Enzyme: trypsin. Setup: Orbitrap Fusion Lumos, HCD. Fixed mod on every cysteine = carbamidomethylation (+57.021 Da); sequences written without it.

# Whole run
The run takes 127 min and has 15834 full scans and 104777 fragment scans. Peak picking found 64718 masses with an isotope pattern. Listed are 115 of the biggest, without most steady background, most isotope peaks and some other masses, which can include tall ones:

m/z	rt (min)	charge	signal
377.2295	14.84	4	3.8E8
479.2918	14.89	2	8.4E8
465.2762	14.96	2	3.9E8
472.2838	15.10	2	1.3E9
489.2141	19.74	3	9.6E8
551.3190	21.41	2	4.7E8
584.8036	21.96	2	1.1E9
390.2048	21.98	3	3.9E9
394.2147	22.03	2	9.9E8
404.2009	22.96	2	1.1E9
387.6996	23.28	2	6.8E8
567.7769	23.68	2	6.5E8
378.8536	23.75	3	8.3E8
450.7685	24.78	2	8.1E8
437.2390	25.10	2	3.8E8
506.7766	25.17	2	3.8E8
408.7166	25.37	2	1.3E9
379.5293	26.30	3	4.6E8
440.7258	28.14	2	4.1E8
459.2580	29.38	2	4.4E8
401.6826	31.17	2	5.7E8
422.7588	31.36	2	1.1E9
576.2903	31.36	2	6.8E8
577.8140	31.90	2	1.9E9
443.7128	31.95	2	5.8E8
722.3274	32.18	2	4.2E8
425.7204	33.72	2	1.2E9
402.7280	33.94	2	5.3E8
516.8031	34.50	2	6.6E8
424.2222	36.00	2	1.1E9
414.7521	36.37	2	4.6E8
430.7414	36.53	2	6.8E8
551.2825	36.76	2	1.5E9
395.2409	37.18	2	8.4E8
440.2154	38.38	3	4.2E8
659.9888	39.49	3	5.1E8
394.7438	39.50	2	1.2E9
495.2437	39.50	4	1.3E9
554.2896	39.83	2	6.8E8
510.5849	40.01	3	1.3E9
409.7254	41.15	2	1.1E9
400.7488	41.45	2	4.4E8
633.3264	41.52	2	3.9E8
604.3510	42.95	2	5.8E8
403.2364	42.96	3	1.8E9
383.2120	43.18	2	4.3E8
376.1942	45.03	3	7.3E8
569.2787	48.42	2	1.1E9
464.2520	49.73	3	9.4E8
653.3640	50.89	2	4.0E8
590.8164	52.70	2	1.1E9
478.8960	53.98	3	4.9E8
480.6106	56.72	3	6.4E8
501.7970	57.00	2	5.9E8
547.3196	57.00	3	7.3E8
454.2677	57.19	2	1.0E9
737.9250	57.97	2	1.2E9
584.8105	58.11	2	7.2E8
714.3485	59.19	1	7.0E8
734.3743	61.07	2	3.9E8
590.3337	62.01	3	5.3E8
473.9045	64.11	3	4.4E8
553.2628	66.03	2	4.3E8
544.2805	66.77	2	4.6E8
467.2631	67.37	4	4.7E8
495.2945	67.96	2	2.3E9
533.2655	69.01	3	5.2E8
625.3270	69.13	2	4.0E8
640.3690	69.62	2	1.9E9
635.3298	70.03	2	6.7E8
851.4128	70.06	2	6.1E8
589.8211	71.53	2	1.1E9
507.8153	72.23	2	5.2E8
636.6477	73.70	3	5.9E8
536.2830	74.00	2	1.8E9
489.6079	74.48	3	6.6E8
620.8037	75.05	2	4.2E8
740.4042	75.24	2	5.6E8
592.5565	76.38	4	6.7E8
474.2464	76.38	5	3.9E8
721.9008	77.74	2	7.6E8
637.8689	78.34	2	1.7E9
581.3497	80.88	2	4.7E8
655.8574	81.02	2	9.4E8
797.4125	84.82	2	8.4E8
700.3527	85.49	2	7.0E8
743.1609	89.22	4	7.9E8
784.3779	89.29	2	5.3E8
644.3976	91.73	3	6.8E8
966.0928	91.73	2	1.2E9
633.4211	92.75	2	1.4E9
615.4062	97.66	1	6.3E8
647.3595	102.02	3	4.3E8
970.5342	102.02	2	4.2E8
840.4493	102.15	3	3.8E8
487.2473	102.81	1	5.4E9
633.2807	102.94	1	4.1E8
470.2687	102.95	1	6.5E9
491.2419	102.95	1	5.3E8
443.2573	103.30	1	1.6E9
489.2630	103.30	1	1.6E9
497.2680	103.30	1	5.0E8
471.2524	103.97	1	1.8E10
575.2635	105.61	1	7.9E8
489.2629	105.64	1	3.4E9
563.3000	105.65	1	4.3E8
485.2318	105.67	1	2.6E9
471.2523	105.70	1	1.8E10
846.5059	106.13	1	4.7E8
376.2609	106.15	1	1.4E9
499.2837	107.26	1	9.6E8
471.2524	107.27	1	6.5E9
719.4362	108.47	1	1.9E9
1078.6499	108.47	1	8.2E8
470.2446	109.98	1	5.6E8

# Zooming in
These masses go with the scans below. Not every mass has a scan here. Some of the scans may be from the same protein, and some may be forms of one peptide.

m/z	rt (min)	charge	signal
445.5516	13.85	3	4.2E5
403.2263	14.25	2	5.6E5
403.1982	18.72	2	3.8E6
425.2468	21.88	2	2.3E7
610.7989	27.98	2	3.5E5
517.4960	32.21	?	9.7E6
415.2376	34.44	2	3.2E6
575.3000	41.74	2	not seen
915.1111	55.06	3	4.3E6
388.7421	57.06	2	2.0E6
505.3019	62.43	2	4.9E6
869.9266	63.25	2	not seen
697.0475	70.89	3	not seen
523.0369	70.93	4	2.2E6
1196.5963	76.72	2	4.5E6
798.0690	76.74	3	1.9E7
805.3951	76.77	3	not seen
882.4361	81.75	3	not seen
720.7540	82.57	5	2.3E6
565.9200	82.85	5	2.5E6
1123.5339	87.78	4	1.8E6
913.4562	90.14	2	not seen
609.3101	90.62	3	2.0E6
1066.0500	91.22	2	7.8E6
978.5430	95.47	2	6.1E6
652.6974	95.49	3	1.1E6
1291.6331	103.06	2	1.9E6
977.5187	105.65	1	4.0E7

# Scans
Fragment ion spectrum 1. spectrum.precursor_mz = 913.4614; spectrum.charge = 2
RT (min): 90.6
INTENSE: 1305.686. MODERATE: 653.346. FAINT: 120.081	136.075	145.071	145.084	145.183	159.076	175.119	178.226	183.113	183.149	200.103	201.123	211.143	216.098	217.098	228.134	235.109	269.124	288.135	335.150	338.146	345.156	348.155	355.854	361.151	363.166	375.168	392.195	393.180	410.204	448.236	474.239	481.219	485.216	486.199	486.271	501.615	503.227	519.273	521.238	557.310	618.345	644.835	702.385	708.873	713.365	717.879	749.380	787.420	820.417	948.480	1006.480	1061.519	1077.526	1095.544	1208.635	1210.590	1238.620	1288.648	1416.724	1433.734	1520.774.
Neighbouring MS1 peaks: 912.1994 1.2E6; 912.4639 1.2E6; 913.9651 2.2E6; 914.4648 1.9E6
Rank 1: ASFSQPLFQAMVAICR
Confidence in the match: 99%
Alternatives: none found
Peak labels:
Imm-F	120.081
b2	159.076
y1	175.119
internal PL-CO	183.149
internal QA	200.103
internal PL	211.143
internal SQ	216.098
internal SF-H2O	217.098
internal SF	235.109
b3-H2O	288.135
y2	335.150
internal FSQ-H2O	345.156
internal FSQ	363.166
b4-H2O	375.168
b4	393.180
y3	448.236
internal QPLF	486.271
b5-H2O	503.227
y4	519.273
b5	521.238
internal PLFQA	557.310
y5	618.345
y11-NH3++	644.835
y11++	653.346
y12-NH3++	708.873
b7-H2O	713.365
y6	749.380
y7	820.417
y8	948.480
b9	1006.480
b10	1077.526
y9	1095.544
y10	1208.635
y11-NH3	1288.648
y11	1305.686
y12-NH3	1416.724
y12	1433.734
y13	1520.774

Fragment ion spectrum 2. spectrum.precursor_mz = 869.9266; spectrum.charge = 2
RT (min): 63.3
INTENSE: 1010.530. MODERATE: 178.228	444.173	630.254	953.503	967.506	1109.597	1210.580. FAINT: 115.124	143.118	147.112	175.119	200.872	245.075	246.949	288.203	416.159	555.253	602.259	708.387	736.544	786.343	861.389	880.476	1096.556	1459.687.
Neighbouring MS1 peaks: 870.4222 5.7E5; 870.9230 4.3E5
Rank 1: DVNDWVGPPNNN[Deamidated]GVIK
Confidence in the match: 60%
Alternatives: DVNDWVGPPN[Deamidated]NNGVIK (15%); DVNDWVGPPNN[Deamidated]NGVIK (15%)
Peak labels under the best match:
y1	147.112
internal NDW	416.159
b4	444.173
a5	602.259
b5	630.254
b7	786.343
y9	953.503
y10	1010.530
y11	1109.597

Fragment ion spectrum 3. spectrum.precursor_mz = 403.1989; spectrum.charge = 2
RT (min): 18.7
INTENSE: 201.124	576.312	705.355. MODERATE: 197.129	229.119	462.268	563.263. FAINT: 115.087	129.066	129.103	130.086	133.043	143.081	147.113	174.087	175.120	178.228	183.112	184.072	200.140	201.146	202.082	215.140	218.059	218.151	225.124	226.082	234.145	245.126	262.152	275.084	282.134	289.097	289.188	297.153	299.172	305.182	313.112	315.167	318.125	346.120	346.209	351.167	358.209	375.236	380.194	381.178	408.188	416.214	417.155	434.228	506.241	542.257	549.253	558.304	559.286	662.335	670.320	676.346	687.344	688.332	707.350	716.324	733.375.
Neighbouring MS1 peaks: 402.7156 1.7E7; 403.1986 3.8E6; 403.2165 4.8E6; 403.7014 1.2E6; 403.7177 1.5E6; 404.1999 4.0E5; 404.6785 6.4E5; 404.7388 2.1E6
Rank 1: ELGCGAAK
Confidence in the match: 99%
Alternatives: none found
Peak labels:
y1-H2O	129.103
y1-NH3	130.086
Imm-C(cam)	133.043
y1	147.113
y2-H2O	200.140
y2-NH3	201.124
a2	215.140
y2	218.151
b2-H2O	225.124
internal GCG	275.084
y6++	282.134
internal CGA	289.097
y3	289.188
internal GCGA	346.120
y4	346.209
y5	506.241
y6	563.263
y7	676.346

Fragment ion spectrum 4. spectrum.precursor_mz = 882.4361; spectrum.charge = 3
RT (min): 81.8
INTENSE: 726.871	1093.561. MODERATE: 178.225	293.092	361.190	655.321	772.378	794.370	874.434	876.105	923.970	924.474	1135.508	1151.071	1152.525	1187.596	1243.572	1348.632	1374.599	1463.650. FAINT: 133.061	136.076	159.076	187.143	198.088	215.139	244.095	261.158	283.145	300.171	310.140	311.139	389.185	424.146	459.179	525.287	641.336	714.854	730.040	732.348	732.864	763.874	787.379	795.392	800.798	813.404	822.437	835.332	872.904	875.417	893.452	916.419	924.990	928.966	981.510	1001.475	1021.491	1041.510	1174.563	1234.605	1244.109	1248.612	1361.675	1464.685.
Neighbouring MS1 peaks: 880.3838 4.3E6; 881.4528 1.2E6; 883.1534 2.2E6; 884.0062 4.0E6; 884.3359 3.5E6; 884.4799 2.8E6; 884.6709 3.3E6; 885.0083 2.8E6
Rank 1: GTGQDPELVADSILIDVNDKCQEK isolated at M+1
Confidence in the match: 90%
Alternatives: none found
Peak labels:
b2	159.076
b3-H2O	198.088
b5	459.179
y15++	874.434
prec-H2O+++	876.105
y16++	923.970
y16++ iso1	924.474
y19++	1093.561
y9	1135.508
y20++	1151.071
b12-H2O	1152.525
y22-H2O++	1234.605
y10	1248.612
y11	1361.675

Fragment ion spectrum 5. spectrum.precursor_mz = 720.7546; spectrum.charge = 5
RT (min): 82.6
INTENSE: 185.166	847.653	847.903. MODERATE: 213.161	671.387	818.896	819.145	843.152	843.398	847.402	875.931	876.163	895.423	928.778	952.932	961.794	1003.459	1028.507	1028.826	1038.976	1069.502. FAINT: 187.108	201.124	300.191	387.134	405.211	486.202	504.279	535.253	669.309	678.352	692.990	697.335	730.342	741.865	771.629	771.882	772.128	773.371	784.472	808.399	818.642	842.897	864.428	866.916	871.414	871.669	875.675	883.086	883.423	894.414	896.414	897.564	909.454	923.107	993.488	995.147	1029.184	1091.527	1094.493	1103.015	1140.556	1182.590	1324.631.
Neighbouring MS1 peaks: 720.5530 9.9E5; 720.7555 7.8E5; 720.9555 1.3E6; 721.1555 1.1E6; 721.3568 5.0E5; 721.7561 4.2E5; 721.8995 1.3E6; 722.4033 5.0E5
Rank 1: VLDGMTVVHSIELQATDGHDRPFTDCSIVNSGK isolated at M+1
Confidence in the match: 99%
Alternatives: none found
Peak labels:
a2	185.166
y2-NH3	187.108
b2	213.161
a3	300.191
y4	405.211
y5	504.279
y18+++	669.309
y19+++	692.990
y21+++	773.371
y8-NH3	847.402
y8	864.428
y15++	866.916
y24+++	883.086
y24+++ iso1	883.423
y16++	895.423
y25+++	928.778
y17++	952.932
y26+++	961.794
b19-H2O++	993.488
y18++	1003.459
y28+++	1028.507
y19++	1038.976
y20-NH3++	1094.493
y20++	1103.015
y12	1324.631

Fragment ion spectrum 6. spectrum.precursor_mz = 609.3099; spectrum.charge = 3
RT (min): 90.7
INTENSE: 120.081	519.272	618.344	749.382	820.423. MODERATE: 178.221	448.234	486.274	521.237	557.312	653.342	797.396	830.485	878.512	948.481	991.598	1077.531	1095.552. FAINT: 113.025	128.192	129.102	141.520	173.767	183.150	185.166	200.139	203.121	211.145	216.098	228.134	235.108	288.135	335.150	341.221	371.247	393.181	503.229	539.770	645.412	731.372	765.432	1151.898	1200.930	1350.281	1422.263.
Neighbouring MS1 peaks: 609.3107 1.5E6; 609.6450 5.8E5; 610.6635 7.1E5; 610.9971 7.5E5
Same neutral mass as scan 1, at another charge and at about the same time. Recurring here: scan 1's y3, y4, y5, y6, y7, y8, y9 and y11++.
Rank 1: ASFSQPLFQAMVAICR
Confidence in the match: 99%
Alternatives: none found
Peak labels:
Imm-F	120.081
internal PL-CO	183.150
internal PL	211.145
internal SQ	216.098
internal SF	235.108
b3-H2O	288.135
y2	335.150
b4	393.181
y3	448.234
internal QPLF	486.274
b5-H2O	503.229
y4	519.272
b5	521.237
y9-NH3++	539.770
internal PLFQA	557.312
y5	618.344
y11++	653.342
b7	731.372
y6	749.382
y7	820.423
y8	948.481
b10	1077.531
y9	1095.552

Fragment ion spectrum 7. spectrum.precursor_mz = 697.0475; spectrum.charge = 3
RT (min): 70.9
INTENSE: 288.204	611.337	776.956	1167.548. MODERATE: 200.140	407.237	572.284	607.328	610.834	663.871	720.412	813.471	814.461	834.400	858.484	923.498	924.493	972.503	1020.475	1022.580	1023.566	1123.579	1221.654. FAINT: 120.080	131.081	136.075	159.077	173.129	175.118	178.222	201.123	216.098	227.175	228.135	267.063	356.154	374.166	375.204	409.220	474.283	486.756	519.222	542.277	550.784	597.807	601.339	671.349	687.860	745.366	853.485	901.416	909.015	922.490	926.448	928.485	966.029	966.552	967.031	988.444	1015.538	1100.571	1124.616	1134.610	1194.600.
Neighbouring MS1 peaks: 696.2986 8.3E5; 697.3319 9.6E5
Rank 1: SANTYLLLIQPHHTPDLR
Confidence in the match: 99%
Alternatives: none found
Peak labels:
a2	131.081
Imm-Y	136.075
b2	159.077
y1	175.118
y2	288.204
b4-H2O	356.154
b4	374.166
y8++	486.756
b5-H2O	519.222
y9-NH3++	542.277
y9++	550.784
y5	601.339
y10++	607.328
y11++	663.871
y12++	720.412
y13++	776.956
y14++	858.484
y15++	909.015
y16++	966.029
y8	972.503
y9	1100.571

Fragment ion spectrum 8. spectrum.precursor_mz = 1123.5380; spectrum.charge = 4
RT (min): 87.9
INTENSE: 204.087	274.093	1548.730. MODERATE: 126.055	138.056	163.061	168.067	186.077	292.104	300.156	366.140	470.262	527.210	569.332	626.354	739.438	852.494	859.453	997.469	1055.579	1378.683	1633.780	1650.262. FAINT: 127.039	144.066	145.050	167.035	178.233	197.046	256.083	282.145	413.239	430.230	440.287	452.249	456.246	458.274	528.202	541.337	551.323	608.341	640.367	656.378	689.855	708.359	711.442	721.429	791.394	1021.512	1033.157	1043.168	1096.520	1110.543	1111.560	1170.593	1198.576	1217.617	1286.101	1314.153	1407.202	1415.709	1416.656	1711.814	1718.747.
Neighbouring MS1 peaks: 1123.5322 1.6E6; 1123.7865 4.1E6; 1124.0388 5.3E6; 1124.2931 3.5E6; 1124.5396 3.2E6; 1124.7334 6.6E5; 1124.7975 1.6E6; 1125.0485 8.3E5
Rank 1: no reliable match

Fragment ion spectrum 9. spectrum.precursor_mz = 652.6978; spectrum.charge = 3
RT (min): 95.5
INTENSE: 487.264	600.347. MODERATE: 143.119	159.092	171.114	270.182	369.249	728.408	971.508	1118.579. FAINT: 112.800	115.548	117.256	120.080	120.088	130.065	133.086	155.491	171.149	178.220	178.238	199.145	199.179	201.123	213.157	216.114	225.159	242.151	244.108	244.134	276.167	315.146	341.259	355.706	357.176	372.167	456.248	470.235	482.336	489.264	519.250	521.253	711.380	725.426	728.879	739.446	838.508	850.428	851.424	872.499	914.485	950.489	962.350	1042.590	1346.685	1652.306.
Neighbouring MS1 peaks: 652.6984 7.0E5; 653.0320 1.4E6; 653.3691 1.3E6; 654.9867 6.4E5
Rank 1: AVVVIQDIFGWQLPNTR
Confidence in the match: 99%
Alternatives: none found
Peak labels:
Imm-F	120.080
a2	143.119
Imm-W	159.092
b2	171.114
internal VV-CO	171.149
internal VV	199.145
internal GW-CO	216.114
internal IQ	242.151
internal GW	244.108
y4++	244.134
b3	270.182
y2	276.167
internal WQ	315.146
y6-H2O++	355.706
internal IQD	357.176
b4	369.249
internal GWQ	372.167
internal VIQD	456.248
y4-NH3	470.235
b5	482.336
y4	487.264
y5	600.347
y6-NH3	711.380
b7	725.426
y6	728.408
y12-H2O++	728.879
b8	838.508
y7	914.485
y8	971.508
b10	1042.590
y9	1118.579
y11	1346.685

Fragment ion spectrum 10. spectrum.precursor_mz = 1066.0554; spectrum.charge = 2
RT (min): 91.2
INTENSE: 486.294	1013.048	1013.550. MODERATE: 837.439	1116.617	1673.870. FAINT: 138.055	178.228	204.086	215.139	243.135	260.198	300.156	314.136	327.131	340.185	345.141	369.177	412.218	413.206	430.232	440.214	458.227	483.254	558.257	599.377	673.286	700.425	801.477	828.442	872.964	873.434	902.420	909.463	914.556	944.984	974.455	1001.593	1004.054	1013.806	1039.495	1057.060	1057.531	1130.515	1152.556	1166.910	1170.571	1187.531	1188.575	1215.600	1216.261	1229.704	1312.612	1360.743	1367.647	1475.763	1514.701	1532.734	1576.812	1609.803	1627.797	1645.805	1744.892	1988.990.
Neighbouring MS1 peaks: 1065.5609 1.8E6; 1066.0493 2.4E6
Rank 1: LEGSAPTDMLDSLTTIPELK
Confidence in the match: 90%
Alternatives: none found
Peak labels:
a2	215.139
b2	243.135
y2	260.198
b3	300.156
internal PTD	314.136
internal IPE	340.185
internal EGSA	345.141
b4-H2O	369.177
a5	430.232
b5-H2O	440.214
b5	458.227
y4	486.294
internal PTDML	558.257
y5	599.377
internal PTDMLD	673.286
y6	700.425
y7	801.477
y15-H2O++	828.442
y15++	837.439
y16++	872.964
y8	914.556
y18++	944.984
y9	1001.593
prec-NH3++	1057.531
y10	1116.617
b11	1130.515
y11	1229.704
b13-H2O	1312.612
y12	1360.743
y13	1475.763
b15-H2O	1514.701
y14	1576.812
b16-H2O	1627.797
b16	1645.805
y15	1673.870
y16	1744.892

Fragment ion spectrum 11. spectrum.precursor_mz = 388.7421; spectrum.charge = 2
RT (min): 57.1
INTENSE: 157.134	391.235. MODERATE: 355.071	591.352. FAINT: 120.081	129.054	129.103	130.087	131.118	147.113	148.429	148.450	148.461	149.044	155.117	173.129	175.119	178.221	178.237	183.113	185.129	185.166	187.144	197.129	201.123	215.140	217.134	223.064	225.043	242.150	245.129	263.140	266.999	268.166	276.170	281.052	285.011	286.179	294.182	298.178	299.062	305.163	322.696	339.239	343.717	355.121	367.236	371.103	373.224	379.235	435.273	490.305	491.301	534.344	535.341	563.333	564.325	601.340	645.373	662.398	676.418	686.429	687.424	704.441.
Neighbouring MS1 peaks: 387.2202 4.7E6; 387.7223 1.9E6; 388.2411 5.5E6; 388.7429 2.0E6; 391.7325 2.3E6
Rank 1: ALTVPFK isolated at M+1
Confidence in the match: 50%
Alternatives: AITVPFK isolated at M+1 (50%)
Peak labels under the best match:
Imm-F	120.081
y1-H2O	129.103
y1-NH3	130.087
y1	147.113
a2	157.134
internal TV-CO	173.129
internal TV-H2O	183.113
b2	185.129
internal LT-CO	187.144
internal VP	197.129
internal TV	201.123
internal LT	215.140
internal PF-CO	217.134
internal PF	245.129
b3-H2O	268.166
y2-H2O	276.170
b3	286.179
y2	294.182
internal TVP	298.178
y6-H2O++	343.717
b4-H2O	367.236
y3-H2O	373.224
prec-H2O++	379.235
y3	391.235
y4	490.305
y5	591.352
y6-H2O	686.429
y6	704.441

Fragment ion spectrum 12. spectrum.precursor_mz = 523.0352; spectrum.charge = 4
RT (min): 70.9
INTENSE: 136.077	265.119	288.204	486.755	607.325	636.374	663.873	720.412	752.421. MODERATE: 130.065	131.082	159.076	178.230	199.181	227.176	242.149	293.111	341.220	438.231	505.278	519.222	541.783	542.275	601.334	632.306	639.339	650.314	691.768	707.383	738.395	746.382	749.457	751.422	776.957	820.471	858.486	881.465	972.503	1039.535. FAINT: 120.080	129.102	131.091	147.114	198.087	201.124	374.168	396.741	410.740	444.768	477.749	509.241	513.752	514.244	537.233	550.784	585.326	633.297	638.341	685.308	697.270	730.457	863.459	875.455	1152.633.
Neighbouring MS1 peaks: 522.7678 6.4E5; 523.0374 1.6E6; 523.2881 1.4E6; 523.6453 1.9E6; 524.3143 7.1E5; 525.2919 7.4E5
The same neutral mass as scan 7, at another charge and at about the same time. Recurring here: that scan's y8, y8++, y9++, y10++, y11++, y12++, y13++ and y14++.
Rank 1: SANTYLLLIQPHHTPDLR
Confidence in the match: 99%
Alternatives: none found
Peak labels:
a2	131.082
Imm-Y	136.077
b2	159.076
internal LL-CO	199.181
internal LL	227.176
internal IQ	242.149
internal TY	265.119
y2	288.204
b4	374.168
y7++	438.231
y8-H2O++	477.749
y8++	486.755
b5-H2O	519.222
b5	537.233
y9-H2O++	541.783
y9-NH3++	542.275
y9++	550.784
y5	601.334
y10++	607.325
b6-H2O	632.306
b6-NH3	633.297
b6	650.314
y11++	663.873
internal PHHTPD	685.308
y12++	720.412
y6	738.395
b7-NH3	746.382
y13++	776.957
y14++	858.486
y7	875.455
y8	972.503

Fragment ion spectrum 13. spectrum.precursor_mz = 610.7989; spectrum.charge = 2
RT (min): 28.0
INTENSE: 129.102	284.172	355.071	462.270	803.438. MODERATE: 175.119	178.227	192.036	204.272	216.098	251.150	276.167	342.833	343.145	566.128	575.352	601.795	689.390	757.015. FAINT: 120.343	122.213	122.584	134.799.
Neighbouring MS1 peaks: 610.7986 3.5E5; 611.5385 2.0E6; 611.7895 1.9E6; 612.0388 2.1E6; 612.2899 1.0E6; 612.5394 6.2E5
Rank 1: SDSQNNLSVTR
Confidence in the match: 99%
Alternatives: none found
Peak labels:
y1	175.119
y2	276.167
y4	462.270
y5	575.352
prec-H2O++	601.795
y6	689.390
y7	803.438

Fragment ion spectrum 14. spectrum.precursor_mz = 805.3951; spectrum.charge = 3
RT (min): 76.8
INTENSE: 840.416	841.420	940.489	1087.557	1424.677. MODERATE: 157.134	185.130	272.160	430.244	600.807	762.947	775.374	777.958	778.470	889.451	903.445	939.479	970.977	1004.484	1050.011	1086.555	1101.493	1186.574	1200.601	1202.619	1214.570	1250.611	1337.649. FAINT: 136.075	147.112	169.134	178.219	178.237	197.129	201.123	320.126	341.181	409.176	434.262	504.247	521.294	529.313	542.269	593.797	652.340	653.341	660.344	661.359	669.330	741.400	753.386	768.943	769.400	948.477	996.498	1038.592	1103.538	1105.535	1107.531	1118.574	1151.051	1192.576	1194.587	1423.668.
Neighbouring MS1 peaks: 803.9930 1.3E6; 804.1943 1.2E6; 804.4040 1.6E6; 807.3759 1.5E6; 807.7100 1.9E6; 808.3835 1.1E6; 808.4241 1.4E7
Rank 1: unknown

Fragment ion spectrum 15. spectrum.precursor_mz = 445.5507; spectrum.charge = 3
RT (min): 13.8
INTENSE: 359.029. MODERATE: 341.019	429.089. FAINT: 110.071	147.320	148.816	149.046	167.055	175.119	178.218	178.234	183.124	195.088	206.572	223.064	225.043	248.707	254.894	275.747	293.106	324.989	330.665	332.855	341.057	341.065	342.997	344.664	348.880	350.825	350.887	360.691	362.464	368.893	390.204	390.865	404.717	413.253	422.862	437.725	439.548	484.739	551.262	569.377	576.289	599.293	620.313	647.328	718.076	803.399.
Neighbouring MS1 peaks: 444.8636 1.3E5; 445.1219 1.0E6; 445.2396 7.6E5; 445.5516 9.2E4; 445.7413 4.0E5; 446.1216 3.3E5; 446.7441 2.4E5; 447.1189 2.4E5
Rank 1: HGTAPSHAHTYR
Confidence in the match: 90%
Alternatives: none found
Peak labels:
Imm-H	110.071
y1	175.119
b2	195.088
b7++	344.664
prec-H2O+++	439.548
y8++	484.739
b6	551.262
y4	576.289
y11++	599.293
y5	647.328

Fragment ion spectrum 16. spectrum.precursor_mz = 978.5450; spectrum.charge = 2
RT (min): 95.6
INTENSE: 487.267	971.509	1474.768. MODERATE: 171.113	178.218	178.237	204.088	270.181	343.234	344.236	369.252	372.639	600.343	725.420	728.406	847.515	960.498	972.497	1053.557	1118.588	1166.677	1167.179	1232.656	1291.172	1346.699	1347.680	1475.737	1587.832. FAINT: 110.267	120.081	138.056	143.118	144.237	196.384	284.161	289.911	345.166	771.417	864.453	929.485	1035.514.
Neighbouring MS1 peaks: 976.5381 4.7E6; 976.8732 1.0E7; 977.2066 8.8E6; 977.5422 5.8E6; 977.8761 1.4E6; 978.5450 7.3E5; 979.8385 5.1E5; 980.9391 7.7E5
Same neutral mass as scan 9, at another charge and at about the same time. Shared peaks include scan 9's b4, b7, y4, y5, y6, y8, y9 and y11.
Rank 1: AVVVIQDIFGWQLPNTR
Confidence in the match: 99%
Alternatives: none found
Peak labels:
Imm-F	120.081
a2	143.118
b2	171.113
b3	270.181
b4	369.252
y4	487.267
y5	600.343
b7	725.420
y6	728.406
y8	971.509
y9	1118.588
y11	1346.699
y12	1474.768
y13	1587.832

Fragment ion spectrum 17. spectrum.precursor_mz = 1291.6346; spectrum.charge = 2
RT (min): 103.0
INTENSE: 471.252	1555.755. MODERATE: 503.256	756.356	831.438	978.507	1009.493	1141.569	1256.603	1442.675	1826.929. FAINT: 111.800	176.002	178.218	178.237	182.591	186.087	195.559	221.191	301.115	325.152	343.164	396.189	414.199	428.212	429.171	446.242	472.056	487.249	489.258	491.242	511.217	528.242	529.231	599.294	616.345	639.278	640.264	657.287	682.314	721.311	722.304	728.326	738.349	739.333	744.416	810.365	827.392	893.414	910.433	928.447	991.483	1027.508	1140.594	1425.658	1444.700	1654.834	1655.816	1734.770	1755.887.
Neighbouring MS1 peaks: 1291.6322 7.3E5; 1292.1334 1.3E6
Rank 1: EVNADQVATVIWDYFSQLGNNAK
Confidence in the match: 99%
Alternatives: none found
Peak labels:
internal NA	186.087
internal NAD	301.115
b3-H2O	325.152
b3	343.164
b4-H2O	396.189
b4	414.199
y4	446.242
y5	503.256
b5-H2O	511.217
b5	529.231
y6	616.345
b6-H2O	639.278
b6-NH3	640.264
b6	657.287
b7-H2O	738.349
b7-NH3	739.333
y7	744.416
b7	756.356
b8-NH3	810.365
b8	827.392
y8	831.438
b9-H2O	910.433
b9	928.447
y9	978.507
b10-H2O	1009.493
b10	1027.508
b11	1140.594
y10	1141.569
y11	1256.603
y12-NH3	1425.658
y12	1442.675
y13	1555.755
y14	1654.834
y15	1755.887
y16	1826.929

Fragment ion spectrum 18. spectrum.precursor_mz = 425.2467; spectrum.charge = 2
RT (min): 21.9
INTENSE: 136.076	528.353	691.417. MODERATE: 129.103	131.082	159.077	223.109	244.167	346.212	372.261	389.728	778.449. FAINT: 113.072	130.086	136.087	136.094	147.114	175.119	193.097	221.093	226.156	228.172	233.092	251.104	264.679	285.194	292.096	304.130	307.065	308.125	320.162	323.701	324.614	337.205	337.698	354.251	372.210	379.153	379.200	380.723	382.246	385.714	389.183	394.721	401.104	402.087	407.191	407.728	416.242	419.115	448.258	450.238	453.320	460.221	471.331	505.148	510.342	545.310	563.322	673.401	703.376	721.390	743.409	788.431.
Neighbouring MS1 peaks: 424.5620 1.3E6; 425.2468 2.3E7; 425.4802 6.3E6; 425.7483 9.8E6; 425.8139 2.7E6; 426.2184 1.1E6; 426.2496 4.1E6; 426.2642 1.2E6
Rank 1: ASYGVKPK
Confidence in the match: 99%
Alternatives: none found
Peak labels:
y1-H2O	129.103
y1-NH3	130.086
a2	131.082
Imm-Y	136.076
y1	147.114
b2	159.077
internal YG-CO	193.097
internal YG	221.093
internal SY-CO	223.109
y2-H2O	226.156
internal VK	228.172
internal SY-H2O	233.092
y2	244.167
internal SY	251.104
y5++	264.679
internal GVK	285.194
b3-H2O	304.130
internal SYG	308.125
internal YGV	320.162
y6-NH3++	337.698
y6++	346.212
y3-H2O	354.251
y3	372.261
y7-H2O++	380.723
internal GVKP	382.246
y7++	389.728
internal SYGV	407.191
prec-H2O++	416.242
internal YGVK	448.258
y4-H2O	453.320
b5-H2O	460.221
y4	471.331
y5	528.353
y6	691.417
b7	703.376
y7	778.449

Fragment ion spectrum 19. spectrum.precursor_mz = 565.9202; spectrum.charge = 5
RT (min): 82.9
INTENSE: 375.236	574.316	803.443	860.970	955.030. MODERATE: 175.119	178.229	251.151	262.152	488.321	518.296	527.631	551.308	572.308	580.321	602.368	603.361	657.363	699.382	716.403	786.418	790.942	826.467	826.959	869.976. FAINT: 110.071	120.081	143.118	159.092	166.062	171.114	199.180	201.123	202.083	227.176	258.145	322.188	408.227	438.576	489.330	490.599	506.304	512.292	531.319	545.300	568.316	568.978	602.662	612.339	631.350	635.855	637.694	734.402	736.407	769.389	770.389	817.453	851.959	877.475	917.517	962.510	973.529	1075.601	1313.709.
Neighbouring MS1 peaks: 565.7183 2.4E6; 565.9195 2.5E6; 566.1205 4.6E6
Rank 1: LHALAAHTFLHTPGLASLGLSNNLLSR isolated at M+1
Confidence in the match: 99%
Alternatives: none found
Peak labels:
Imm-H	110.071
Imm-F	120.081
internal GL-CO	143.118
internal GL	171.114
y1	175.119
internal LL-CO	199.180
internal SL	201.123
internal SN	202.083
internal LL	227.176
b2	251.151
internal SLG	258.145
y2	262.152
b3	322.188
y3	375.236
b8++	408.227
b12+++	438.576
y4	488.321
b5	506.304
b15+++	527.631
b16+++	551.308
b17+++	580.321
y5	602.368
b12++	657.363
y6-NH3	699.382
y6	716.403
b14++	734.402
y7-NH3	786.418
b15++	790.942
y7	803.443
b24+++	817.453
b16++	826.467
b17-H2O++	860.970
b17++	869.976
b18-H2O++	917.517
b19++	955.030
b9	962.510
y9	973.529
b10	1075.601
b12	1313.709

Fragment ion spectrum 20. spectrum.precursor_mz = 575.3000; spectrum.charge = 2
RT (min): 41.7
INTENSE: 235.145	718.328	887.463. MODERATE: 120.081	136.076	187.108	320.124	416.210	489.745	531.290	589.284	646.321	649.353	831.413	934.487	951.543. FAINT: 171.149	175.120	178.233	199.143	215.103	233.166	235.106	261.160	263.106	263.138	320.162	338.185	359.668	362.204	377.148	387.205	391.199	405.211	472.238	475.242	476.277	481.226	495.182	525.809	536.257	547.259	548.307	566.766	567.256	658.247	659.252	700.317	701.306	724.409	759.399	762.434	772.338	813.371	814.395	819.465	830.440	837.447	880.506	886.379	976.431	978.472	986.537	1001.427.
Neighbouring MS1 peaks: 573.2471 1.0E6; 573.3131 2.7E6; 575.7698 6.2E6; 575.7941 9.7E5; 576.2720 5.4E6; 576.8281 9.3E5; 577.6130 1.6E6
Rank 1: YVGALDPTASR
Confidence in the match: 99%
Alternatives: none found
Peak labels:
Imm-Y	136.076
y1	175.120
a2	235.145
b2	263.138
b3	320.162
b4	391.199
y5	531.290
y6	646.321
y7	759.399
y8	830.440
y9	887.463
y10	986.537

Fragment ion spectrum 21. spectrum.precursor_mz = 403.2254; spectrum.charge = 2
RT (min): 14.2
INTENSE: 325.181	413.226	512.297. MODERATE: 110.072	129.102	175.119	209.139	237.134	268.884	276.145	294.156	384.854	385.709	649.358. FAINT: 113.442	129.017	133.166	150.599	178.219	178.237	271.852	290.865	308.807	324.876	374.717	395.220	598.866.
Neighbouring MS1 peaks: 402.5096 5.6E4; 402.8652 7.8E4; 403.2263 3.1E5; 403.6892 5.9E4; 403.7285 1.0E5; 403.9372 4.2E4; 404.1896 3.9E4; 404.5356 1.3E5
Rank 1: GVHVHTR
Confidence in the match: 99%
Alternatives: none found
Peak labels:
Imm-H	110.072
a2	129.102
y1	175.119
internal VH-CO	209.139
internal VH	237.134
b3-H2O	276.145
b3	294.156
y5++	325.181
y6++	374.717
y3-H2O	395.220
y3	413.226
y4	512.297
y5	649.358

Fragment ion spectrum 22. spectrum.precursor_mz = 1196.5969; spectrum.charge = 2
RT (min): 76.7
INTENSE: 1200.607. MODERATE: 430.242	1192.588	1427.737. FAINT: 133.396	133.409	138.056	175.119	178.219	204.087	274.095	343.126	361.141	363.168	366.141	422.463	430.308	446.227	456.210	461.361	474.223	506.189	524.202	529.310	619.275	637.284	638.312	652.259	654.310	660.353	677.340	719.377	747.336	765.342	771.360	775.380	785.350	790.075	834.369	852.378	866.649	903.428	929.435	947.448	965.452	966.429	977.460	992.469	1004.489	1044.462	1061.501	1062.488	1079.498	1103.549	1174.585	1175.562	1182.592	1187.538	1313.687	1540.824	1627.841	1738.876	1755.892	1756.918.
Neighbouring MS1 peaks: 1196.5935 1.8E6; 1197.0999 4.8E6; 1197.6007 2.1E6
Rank 1: LSDSAYQSINIPVTQDMVPSAR
Confidence in the match: 99%
Alternatives: none found
Peak labels:
y1	175.119
internal AYQ	363.168
y4	430.242
a5	446.227
b5-H2O	456.210
b5	474.223
y5	529.310
b6-H2O	619.275
b6	637.284
y6	660.353
b7-H2O	747.336
b7	765.342
y7	775.380
b8-H2O	834.369
b8	852.378
y8	903.428
b9-H2O	947.448
b9	965.452
y9	1004.489
b10-H2O	1061.501
b10-NH3	1062.488
b10	1079.498
y10	1103.549
b11-H2O	1174.585
b11-NH3	1175.562
y11-H2O	1182.592
b11	1192.588
y11	1200.607
y12	1313.687
y13	1427.737
y14	1540.824
y15	1627.841
y16-NH3	1738.876
y16	1755.892

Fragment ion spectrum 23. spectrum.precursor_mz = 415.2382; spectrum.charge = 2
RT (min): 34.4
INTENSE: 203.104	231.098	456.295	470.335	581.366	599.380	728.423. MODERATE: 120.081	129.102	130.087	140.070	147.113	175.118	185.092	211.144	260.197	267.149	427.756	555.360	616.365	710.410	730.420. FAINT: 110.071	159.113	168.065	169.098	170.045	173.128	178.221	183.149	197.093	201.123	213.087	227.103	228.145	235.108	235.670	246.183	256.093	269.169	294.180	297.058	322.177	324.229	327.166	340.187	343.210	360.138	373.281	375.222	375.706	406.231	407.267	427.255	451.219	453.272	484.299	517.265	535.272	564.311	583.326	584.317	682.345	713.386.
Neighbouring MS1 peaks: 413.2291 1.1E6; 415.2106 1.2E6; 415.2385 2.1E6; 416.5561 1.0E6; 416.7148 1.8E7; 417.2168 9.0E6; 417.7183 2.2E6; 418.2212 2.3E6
Rank 1: TEEPIIK
Confidence in the match: 99%
Alternatives: none found
Peak labels:
y1-H2O	129.102
y1-NH3	130.087
y1	147.113
internal PI-CO	183.149
a2	203.104
internal PI	211.144
b2-H2O	213.087
internal EP	227.103
b2	231.098
y4++	235.670
y2	260.197
internal EPI-H2O	322.177
internal PII	324.229
internal EPI	340.187
b3	360.138
y3	373.281
prec-H2O++	406.231
internal EPII	453.272
y4	470.335
y5-H2O	581.366
y5	599.380
y6-H2O	710.410
y6	728.423

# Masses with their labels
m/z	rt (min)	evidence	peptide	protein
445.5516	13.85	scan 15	HGTAPSHAHTYR	-
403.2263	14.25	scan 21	GVHVHTR	-
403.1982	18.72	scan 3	ELGCGAAK	-
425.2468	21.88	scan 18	ASYGVKPK	-
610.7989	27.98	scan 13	SDSQNNLSVTR	-
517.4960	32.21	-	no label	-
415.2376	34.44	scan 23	TEEPIIK	-
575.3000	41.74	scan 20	YVGALDPTASR	-
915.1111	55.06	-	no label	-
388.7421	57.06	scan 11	ALTVPFK isolated at M+1 (I or L uncertain)	Purb
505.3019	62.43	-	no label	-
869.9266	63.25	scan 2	DVNDWVGPPNNN[Deamidated]GVIK (site uncertain)	-
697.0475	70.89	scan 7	SANTYLLLIQPHHTPDLR	-
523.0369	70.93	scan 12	SANTYLLLIQPHHTPDLR	-
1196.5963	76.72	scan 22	LSDSAYQSINIPVTQDMVPSAR	-
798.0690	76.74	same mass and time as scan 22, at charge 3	LSDSAYQSINIPVTQDMVPSAR	-
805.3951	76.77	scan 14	no label	-
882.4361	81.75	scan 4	GTGQDPELVADSILIDVNDKCQEK isolated at M+1	-
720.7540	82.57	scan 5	VLDGMTVVHSIELQATDGHDRPFTDCSIVNSGK isolated at M+1	-
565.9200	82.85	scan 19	LHALAAHTFLHTPGLASLGLSNNLLSR isolated at M+1	-
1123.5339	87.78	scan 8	no label	-
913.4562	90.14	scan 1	ASFSQPLFQAMVAICR	-
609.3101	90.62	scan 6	ASFSQPLFQAMVAICR	-
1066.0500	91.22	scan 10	LEGSAPTDMLDSLTTIPELK	-
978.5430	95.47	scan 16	AVVVIQDIFGWQLPNTR	-
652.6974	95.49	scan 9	AVVVIQDIFGWQLPNTR	-
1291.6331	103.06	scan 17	EVNADQVATVIWDYFSQLGNNAK	-
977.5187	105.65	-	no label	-